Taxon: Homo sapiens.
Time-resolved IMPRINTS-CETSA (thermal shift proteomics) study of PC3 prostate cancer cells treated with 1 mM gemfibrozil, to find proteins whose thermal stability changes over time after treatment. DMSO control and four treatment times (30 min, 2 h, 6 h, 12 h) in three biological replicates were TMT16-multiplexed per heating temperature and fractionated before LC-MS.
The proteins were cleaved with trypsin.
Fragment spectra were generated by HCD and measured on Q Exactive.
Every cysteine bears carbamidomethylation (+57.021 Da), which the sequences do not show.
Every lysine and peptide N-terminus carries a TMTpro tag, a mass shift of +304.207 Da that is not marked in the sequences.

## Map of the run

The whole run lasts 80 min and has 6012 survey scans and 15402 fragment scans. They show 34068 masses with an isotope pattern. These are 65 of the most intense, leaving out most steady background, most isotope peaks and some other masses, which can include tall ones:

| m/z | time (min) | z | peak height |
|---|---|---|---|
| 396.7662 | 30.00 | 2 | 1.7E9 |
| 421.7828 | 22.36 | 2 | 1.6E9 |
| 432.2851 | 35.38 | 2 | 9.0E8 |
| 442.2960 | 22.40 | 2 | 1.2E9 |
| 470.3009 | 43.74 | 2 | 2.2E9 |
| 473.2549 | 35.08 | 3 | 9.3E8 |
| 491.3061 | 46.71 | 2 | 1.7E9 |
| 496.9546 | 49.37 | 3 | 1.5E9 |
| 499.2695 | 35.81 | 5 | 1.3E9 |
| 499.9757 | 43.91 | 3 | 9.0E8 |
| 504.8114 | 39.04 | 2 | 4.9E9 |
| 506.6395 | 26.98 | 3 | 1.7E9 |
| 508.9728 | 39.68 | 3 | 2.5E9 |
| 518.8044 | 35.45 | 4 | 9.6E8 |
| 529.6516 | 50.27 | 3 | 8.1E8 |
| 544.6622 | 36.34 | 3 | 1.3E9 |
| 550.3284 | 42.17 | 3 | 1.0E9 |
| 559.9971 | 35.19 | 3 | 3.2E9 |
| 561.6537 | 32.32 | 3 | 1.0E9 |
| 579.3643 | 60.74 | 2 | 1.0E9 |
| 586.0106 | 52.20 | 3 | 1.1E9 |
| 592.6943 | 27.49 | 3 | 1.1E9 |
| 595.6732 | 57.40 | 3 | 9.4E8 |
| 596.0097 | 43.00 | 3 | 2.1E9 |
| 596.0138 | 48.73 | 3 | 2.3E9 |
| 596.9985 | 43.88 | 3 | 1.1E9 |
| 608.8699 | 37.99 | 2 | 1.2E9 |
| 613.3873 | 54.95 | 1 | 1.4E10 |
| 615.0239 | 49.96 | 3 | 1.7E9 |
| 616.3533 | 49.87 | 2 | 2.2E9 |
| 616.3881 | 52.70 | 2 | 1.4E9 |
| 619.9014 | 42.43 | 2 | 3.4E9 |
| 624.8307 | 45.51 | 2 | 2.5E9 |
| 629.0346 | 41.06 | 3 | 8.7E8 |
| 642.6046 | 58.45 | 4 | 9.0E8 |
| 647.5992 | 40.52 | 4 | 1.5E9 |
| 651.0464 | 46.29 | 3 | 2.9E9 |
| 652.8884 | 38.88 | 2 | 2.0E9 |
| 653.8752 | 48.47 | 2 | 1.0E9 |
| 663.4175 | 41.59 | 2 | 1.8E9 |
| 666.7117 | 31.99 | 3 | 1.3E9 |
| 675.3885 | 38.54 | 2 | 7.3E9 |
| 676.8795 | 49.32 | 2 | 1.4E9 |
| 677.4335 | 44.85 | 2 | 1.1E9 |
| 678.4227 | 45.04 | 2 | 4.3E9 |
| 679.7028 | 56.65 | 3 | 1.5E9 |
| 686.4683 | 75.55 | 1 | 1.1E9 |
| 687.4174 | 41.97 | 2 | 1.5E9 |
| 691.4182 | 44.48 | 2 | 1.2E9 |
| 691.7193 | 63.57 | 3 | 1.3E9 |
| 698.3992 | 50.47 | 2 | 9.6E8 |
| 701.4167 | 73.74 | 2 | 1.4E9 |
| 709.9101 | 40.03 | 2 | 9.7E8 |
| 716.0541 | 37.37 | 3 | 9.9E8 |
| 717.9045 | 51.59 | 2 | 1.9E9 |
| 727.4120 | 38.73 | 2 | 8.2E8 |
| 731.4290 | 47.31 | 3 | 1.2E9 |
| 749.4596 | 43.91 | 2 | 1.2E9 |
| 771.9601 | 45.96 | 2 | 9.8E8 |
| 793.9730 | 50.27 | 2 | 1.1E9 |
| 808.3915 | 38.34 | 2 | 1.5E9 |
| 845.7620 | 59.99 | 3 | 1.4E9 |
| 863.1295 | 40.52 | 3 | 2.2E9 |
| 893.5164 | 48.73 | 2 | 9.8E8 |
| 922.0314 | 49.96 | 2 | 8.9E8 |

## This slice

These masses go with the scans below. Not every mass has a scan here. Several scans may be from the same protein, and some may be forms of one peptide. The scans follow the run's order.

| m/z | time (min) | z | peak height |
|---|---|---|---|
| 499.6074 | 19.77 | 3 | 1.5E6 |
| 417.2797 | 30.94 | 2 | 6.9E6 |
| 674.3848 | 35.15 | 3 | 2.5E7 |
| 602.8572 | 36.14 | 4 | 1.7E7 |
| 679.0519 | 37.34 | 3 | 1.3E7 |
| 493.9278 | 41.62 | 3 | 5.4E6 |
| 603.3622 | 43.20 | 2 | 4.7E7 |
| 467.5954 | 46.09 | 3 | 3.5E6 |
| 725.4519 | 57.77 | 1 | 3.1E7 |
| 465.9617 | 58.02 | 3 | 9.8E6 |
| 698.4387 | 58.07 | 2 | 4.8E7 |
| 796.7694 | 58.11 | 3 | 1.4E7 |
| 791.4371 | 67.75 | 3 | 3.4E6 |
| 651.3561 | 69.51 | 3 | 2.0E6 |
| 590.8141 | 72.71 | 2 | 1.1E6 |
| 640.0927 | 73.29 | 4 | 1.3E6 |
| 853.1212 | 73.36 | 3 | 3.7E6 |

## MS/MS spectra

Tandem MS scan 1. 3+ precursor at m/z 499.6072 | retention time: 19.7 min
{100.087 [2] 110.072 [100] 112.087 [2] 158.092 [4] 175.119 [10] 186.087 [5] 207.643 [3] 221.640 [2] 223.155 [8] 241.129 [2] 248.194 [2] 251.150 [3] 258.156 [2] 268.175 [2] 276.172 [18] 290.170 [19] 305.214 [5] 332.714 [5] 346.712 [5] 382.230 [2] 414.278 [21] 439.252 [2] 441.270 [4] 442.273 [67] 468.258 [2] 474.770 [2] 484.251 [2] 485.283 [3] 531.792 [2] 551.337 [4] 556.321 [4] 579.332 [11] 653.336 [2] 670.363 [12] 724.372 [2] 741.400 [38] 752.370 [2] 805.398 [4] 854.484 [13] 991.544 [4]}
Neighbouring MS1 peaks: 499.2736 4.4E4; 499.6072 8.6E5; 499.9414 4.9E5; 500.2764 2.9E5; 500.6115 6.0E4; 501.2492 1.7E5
Explained peaks:
ion	m/z
y1 +R	175.119
y7	805.398
b1 +H	442.273
b1++	221.640
b2 +H	579.332
b2++	290.170
b3++ +I	346.712
b4++ +A	382.230
b5++ +N	439.252
b6++ +A	474.770
b7++ +N	531.792
y1-NH3	158.092
y2-CH4SO	258.156
y4-CH4SO	485.283
y5-CH4SO	556.321
y6-CH4SO	670.363
y7-CH4SO	741.400
y8-CH4SO	854.484
y9-CH4SO	991.544
b9-NH3++	653.336
a1	414.278
a2	551.337
internal AN	186.087
internal HI-CO	223.155
internal HI	251.150
immonium H	110.072
immonium R-NH3	112.087
whole tag	305.214
Plausible peptides:
#1 HHIANANLM(ox)R 0.99
From: Deoxyhypusine synthase (DHPS, P49366)

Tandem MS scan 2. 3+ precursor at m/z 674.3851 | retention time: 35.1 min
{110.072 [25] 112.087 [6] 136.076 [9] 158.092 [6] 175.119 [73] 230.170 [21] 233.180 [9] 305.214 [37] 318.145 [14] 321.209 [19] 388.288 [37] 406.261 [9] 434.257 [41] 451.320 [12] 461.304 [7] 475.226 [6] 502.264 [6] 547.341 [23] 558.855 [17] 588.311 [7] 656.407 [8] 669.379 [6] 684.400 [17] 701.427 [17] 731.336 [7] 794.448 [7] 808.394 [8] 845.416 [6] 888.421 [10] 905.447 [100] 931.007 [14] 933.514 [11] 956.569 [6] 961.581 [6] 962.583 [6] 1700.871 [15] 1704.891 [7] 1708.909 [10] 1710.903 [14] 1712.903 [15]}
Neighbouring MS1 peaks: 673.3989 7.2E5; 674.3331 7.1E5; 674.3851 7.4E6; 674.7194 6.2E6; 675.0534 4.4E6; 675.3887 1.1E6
Explained peaks:
ion	m/z
y1 +R	175.119
y4 +AND	475.226
y5 +L	588.311
y7 +GY	808.394
y8 +P	905.447
y9++ +K	669.379
y11++ +IH	794.448
b1 +E	434.257
b2 +I	547.341
b3 +H	684.400
b4++ +K	558.855
y1-NH3	158.092
y8-NH3	888.421
a1	406.261
a3	656.407
internal PGY	318.145
internal PGYLA	502.264
immonium H	110.072
immonium R-NH3	112.087
immonium Y	136.076
whole tag	305.214
Plausible peptides:
#1 EIHKPGYLANDR 0.99
From: Radixin (RDX, P35241)

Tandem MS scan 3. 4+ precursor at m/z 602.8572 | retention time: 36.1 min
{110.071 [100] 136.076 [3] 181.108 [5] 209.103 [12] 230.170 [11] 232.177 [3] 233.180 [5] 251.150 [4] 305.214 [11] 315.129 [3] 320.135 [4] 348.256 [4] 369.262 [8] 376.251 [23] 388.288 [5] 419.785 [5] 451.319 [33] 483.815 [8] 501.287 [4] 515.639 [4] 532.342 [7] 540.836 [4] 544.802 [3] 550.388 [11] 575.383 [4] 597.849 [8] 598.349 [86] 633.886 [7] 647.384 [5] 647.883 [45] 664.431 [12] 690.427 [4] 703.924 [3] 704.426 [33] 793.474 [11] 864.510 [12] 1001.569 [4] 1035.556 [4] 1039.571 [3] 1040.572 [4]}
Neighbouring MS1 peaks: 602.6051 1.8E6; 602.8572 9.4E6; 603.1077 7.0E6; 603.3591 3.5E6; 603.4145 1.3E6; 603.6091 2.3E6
Explained peaks:
ion	m/z
y1 +K	451.319
y2 +V	550.388
y3 +N	664.431
y4 +E	793.474
y5 +A	864.510
y6 +H	1001.569
y6++	501.287
b1++ +K	369.262
b2++ +T	419.785
b3++ +Q	483.815
b4++ +N	540.836
b5++ +D	598.349
b6++ +V	647.883
b7++ +L	704.426
b8+++ +H	515.639
internal HA-CO	181.108
internal HA	209.103
internal LH	251.150
internal AEN	315.129
immonium H	110.071
whole tag	305.214
Plausible peptides:
#1 KTQNDVLHAENVK 0.99
From: Radixin (RDX, P35241)

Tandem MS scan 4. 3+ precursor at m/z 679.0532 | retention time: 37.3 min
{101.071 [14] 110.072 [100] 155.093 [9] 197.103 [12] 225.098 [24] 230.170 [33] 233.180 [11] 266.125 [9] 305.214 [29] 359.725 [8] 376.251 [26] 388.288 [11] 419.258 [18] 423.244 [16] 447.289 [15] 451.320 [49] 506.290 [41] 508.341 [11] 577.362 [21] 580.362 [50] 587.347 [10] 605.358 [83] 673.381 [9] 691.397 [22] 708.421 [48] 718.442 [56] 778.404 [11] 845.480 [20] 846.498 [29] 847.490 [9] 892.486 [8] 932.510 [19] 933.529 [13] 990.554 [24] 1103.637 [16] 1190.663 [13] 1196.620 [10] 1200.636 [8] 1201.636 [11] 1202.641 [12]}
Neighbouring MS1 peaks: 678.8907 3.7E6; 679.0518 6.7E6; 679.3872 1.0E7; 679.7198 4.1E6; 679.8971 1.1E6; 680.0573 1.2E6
Explained peaks:
ion	m/z
y1 +K	451.320
y2 +E	580.362
y3 +Q	708.421
y4 +H	845.480
y4++	423.244
y5 +S	932.510
b1 +N	419.258
b2 +S	506.290
b3 +V	605.358
b4 +L	718.442
b5 +Q	846.498
b6 +S	933.529
b7 +G	990.554
b8 +L	1103.637
b9 +S	1190.663
y3-NH3	691.397
b3-H2O	587.347
a3	577.362
parent-NH3+++	673.381
internal SH-CO	197.103
internal SH	225.098
internal HQ	266.125
immonium Q	101.071
immonium H	110.072
whole tag	305.214
Plausible peptides:
#1 NSVLQSGLSHQEK 0.99
From: AMP deaminase 3 (AMPD3, Q01432)

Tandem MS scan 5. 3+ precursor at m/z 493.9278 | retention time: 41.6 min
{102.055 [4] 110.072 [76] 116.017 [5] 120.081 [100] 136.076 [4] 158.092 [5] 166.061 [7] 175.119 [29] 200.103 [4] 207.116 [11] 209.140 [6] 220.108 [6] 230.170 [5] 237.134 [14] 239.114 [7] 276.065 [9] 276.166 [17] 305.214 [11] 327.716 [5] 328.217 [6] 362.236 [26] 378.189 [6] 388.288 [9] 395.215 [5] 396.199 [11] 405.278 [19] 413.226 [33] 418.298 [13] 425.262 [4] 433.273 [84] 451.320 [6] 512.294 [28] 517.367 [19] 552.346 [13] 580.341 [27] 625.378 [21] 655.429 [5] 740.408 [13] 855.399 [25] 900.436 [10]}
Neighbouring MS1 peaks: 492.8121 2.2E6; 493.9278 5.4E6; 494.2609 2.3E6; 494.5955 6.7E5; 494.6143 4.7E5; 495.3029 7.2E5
Explained peaks:
ion	m/z
y1 +R	175.119
y2 +T	276.166
y3 +H	413.226
y3++	207.116
y4 +V	512.294
y5 +L	625.378
y6 +D	740.408
y7 +C	900.436
b1 +G	362.236
b2 +A	433.273
b3 +F	580.341
b5 +CD	855.399
y1-NH3	158.092
y3-H2O	395.215
y3-NH3	396.199
a2	405.278
a3	552.346
internal VH-CO	209.140
internal VH	237.134
internal HT	239.114
internal CD	276.065
immonium H	110.072
immonium F	120.081
whole tag	305.214
Plausible peptides:
#1 GAFCDLVHTR 0.99
From: Progranulin (GRN, P28799)

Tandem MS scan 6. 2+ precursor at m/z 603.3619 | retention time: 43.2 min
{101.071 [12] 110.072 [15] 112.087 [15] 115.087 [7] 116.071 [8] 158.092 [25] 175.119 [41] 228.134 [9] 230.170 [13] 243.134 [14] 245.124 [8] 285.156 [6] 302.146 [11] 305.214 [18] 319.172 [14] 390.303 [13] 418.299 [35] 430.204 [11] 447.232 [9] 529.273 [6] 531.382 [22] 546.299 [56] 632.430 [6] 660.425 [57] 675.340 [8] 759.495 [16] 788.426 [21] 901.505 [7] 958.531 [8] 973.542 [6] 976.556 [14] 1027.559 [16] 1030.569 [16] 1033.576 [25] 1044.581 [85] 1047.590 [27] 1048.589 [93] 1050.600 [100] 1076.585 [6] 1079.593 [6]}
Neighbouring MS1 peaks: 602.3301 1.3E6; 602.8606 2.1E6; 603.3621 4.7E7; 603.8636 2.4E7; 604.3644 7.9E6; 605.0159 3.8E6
Explained peaks:
ion	m/z
y1 +R	175.119
y3 +GS	319.172
y4 +Q	447.232
y5 +V	546.299
y6 +E	675.340
y7 +L	788.426
b1 +L	418.299
b2 +L	531.382
b3 +E	660.425
b4 +V	759.495
y1-NH3	158.092
y2-NH3	245.124
y3-NH3	302.146
y4-NH3	430.204
y5-NH3	529.273
a1	390.303
a3	632.430
internal VQ	228.134
internal LE	243.134
internal VQG	285.156
immonium Q	101.071
immonium R-NH3	112.087
whole tag	305.214
Plausible peptides:
#1 LLEVQGSR 0.99
From: Serine/threonine-protein phosphatase PP1-alpha catalytic subunit (PPP1CA, P62136)

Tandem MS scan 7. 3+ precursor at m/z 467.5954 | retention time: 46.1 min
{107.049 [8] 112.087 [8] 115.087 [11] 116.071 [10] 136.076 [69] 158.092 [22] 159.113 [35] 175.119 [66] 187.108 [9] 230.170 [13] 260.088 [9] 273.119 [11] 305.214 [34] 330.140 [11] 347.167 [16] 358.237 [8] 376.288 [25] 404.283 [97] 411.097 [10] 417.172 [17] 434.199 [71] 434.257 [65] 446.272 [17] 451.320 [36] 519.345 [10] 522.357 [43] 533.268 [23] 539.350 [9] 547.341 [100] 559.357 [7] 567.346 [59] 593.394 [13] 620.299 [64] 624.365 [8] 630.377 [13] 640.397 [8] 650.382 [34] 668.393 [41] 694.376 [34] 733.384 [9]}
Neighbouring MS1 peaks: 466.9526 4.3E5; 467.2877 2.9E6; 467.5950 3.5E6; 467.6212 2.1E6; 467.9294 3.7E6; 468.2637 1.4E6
Explained peaks:
ion	m/z
y1 +R	175.119
y3 +GD	347.167
y4 +S	434.199
y5 +V	533.268
y6 +S	620.299
y7 +L	733.384
b1 +V	404.283
b2 +Y	567.346
b3 +T	668.393
y1-NH3	158.092
y2-NH3	273.119
y3-NH3	330.140
y4-NH3	417.172
b3-H2O	650.382
a1	376.288
a2	539.350
a3	640.397
internal SV-CO	159.113
internal SV	187.108
internal SGD	260.088
immonium R-NH3	112.087
immonium Y	136.076
whole tag	305.214
Plausible peptides:
#1 VYTLSVSGDR 0.99
From: Mitotic checkpoint protein BUB3 (BUB3, O43684)

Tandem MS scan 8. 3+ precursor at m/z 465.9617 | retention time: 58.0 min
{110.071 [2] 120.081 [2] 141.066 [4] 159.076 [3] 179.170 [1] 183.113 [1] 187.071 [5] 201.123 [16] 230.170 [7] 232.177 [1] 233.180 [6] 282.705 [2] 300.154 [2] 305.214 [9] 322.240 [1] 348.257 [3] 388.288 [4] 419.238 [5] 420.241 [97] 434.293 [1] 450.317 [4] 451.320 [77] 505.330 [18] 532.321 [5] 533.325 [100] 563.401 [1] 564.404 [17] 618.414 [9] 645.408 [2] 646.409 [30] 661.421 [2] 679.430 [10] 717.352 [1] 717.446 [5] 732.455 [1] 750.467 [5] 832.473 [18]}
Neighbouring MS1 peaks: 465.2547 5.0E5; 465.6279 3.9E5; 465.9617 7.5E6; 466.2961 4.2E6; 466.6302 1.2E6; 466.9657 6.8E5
Explained peaks:
ion	m/z
y1 +K	451.320
y2 +L	564.404
y2++	282.705
y3 +D	679.430
y4 +A	750.467
b1 +D	420.241
b2 +L	533.325
b3 +I	646.409
b4 +A	717.446
b5 +D	832.473
y1-NH3	434.293
y3-H2O	661.421
y4-H2O	732.455
a2	505.330
a3	618.414
internal AD-CO	159.076
internal AD	187.071
internal IAD	300.154
whole tag	305.214
Plausible peptides:
#1 DLIADLK 0.99
From: Annexin A6 (ANXA6, P08133)

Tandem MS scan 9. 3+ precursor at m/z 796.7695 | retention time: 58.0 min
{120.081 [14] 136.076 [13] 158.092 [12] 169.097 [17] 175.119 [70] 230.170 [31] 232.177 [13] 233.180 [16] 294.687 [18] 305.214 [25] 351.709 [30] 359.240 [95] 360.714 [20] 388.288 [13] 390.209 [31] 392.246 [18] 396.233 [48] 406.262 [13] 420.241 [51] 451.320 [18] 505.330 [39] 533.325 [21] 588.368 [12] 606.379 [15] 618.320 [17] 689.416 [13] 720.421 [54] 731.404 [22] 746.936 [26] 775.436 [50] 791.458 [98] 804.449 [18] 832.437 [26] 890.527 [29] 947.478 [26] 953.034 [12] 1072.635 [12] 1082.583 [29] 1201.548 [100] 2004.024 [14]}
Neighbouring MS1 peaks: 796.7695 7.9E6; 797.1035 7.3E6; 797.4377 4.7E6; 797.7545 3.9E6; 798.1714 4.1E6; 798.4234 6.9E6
Explained peaks:
ion	m/z
y1 +R	175.119
y3 +LA	359.240
y6 +SGD	618.320
y7 +I	731.404
y9 +SE	947.478
y11++ +LK	746.936
y12++ +D	804.449
b1 +D	420.241
b2 +L	533.325
y1-NH3	158.092
b5-CH4SO	832.437
a1	392.246
a2	505.330
parent-CH4SO+++	775.436
whole tag	305.214
Plausible peptides:
#1 DLM(ox)TDLKSEISGDLAR 0.99
From: Annexin A6 (ANXA6, P08133)

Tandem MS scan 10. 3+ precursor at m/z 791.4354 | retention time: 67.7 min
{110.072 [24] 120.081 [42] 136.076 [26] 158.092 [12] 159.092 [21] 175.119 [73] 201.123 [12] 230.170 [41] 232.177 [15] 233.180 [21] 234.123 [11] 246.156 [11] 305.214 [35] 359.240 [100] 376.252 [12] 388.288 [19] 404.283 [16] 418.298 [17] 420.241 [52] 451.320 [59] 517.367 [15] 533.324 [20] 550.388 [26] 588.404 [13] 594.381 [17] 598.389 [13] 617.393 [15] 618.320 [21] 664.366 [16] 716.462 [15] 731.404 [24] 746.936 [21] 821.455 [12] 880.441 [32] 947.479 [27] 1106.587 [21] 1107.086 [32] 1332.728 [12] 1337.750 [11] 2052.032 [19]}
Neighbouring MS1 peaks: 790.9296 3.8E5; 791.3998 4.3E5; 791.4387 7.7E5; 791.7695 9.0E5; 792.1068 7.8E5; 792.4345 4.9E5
Against scan 9, the neutral mass is about 16.00 Da lighter. Recurring here: scan 9's b1, b2, y1, y3, y6, y7, y9 and y11++.
Explained peaks:
ion	m/z
y1 +R	175.119
y2 +A	246.156
y3 +L	359.240
y6 +SGD	618.320
y7 +I	731.404
y9 +SE	947.479
y11++ +LK	746.936
b1 +D	420.241
b2 +L	533.324
b3 +M	664.366
b5 +TD	880.441
b9++	821.455
y1-NH3	158.092
internal IS	201.123
whole tag	305.214
Plausible peptides:
#1 DLMTDLKSEISGDLAR 0.99
From: Annexin A6 (ANXA6, P08133)

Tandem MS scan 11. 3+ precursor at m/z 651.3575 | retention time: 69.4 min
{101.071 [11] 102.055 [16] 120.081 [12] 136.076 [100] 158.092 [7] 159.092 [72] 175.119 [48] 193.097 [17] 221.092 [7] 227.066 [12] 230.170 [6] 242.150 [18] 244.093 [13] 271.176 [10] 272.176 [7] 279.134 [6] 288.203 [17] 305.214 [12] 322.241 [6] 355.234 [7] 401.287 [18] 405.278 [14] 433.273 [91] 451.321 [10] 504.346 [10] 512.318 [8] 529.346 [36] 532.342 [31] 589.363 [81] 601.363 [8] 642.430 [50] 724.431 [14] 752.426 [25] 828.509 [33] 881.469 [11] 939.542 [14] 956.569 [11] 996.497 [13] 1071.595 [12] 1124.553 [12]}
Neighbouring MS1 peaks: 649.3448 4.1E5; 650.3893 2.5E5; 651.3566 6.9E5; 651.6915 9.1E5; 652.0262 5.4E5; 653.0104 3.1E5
Explained peaks:
ion	m/z
y1 +R	175.119
y2 +L	288.203
y3 +L	401.287
y4 +Q	529.346
y5 +L	642.430
y6 +W	828.509
y7 +Q	956.569
y8 +D	1071.595
b1 +Q	433.273
b2 +V	532.342
b3 +G	589.363
b4 +Y	752.426
b5 +E	881.469
b6 +D	996.497
b7 +Q	1124.553
y1-NH3	158.092
y2-NH3	271.176
y4-NH3	512.318
y7-NH3	939.542
a1	405.278
a2	504.346
a4	724.431
internal GY-CO	193.097
internal GY	221.092
internal LQ	242.150
internal DQ	244.093
internal LQL	355.234
immonium Q	101.071
immonium E	102.055
immonium Y	136.076
immonium W	159.092
whole tag	305.214
Plausible peptides:
#1 QVGYEDQWLQLLR 0.99
From: Multifunctional procollagen lysine hydroxylase and glycosyltransferase LH3 (PLOD3, O60568)

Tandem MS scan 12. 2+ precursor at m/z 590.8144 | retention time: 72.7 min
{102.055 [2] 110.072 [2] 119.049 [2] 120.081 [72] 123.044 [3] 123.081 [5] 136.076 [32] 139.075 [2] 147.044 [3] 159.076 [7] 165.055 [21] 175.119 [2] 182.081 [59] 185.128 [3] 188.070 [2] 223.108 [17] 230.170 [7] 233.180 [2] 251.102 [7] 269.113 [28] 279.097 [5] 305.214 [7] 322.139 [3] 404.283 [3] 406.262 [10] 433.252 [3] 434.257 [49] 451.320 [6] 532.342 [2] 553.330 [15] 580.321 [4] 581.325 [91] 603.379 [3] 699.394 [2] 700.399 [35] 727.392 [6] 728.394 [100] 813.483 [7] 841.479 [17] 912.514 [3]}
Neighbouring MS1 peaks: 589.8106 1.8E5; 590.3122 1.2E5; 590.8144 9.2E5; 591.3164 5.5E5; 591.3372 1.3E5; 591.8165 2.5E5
Explained peaks:
ion	m/z
y1 +Y	182.081
y2 +S	269.113
b1 +E	434.257
b2 +F	581.325
b3 +F	728.394
b4 +L	841.479
b5 +A	912.514
y2-H2O	251.102
y3-H2O	322.139
a1	406.262
a2	553.330
a3	700.399
a4	813.483
internal AS	159.076
internal LA	185.128
immonium E	102.055
immonium F	120.081
immonium Y	136.076
whole tag	305.214
Plausible peptides:
#1 EFFLASY 0.99
From: Tubulin--tyrosine ligase (TTL, Q8NG68)

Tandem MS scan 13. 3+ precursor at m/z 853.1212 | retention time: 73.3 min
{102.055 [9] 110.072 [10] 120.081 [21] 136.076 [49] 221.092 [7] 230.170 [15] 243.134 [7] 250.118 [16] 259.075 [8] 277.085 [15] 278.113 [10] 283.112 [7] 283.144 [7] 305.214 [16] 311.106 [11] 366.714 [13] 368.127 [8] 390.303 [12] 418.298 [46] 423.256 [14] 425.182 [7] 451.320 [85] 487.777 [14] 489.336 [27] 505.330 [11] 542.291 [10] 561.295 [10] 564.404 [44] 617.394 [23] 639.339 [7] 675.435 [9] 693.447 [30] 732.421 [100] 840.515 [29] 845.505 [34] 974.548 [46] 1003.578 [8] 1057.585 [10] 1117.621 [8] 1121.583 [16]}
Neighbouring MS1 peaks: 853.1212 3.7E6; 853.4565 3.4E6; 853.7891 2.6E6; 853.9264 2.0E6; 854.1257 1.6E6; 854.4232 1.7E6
Explained peaks:
ion	m/z
y1 +K	451.320
y2 +I	564.404
y3 +E	693.447
y4 +F	840.515
y5 +Y	1003.578
y6 +N	1117.621
b1 +I	418.298
b2 +A	489.336
b3 +Q	617.394
b4 +D	732.421
b5 +L	845.505
b6 +E	974.548
b7 +M(ox)	1121.583
y3-H2O	675.435
b7-CH4SO	1057.585
a1	390.303
internal YG	221.092
internal LE	243.134
internal NY-CO	250.118
internal EM(ox)-H2O	259.075
internal EM(ox)	277.085
internal NY	278.113
internal M(ox)Y-CO	283.112
internal M(ox)Y	311.106
internal M(ox)YG	368.127
internal NYF	425.182
immonium E	102.055
immonium F	120.081
immonium Y	136.076
whole tag	305.214
Plausible peptides:
#1 IAQDLEM(ox)YGVNYFEIK 0.99
From: Radixin (RDX, P35241)

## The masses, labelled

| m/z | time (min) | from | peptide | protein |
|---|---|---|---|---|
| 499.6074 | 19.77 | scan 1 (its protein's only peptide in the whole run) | HHIANANLM(ox)R | DHPS (rests on one peptide) |
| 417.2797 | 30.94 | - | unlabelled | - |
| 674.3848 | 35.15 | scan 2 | EIHKPGYLANDR | RDX |
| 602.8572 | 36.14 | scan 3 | KTQNDVLHAENVK | RDX |
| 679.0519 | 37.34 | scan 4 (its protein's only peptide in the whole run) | NSVLQSGLSHQEK | AMPD3 (rests on one peptide) |
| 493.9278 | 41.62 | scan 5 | GAFCDLVHTR | GRN |
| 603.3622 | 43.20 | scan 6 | LLEVQGSR | PPP1CA |
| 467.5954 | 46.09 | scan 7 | VYTLSVSGDR | BUB3 |
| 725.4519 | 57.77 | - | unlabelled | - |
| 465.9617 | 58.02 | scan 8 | DLIADLK | ANXA6 |
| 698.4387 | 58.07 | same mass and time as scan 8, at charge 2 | DLIADLK | ANXA6 |
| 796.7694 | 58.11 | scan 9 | DLM(ox)TDLKSEISGDLAR | ANXA6 |
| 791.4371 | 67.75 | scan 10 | DLMTDLKSEISGDLAR | ANXA6 |
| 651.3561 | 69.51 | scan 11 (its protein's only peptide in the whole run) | QVGYEDQWLQLLR | PLOD3 (rests on one peptide) |
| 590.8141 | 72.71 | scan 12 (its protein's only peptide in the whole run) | EFFLASY | TTL (rests on one peptide) |
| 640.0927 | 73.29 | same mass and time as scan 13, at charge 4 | IAQDLEM(ox)YGVNYFEIK | RDX |
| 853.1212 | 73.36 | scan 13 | IAQDLEM(ox)YGVNYFEIK | RDX |

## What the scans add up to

- Scans 2, 3 and 13: 3 peptides of Radixin (RDX, P35241). These scans cover residues 140-151, 194-209 and 544-556 of its 583 residues.
- Scans 8, 9 and 10: 2 peptides of Annexin A6 (ANXA6, P08133). These scans cover residues 69-75 and 412-427 of its 673 residues.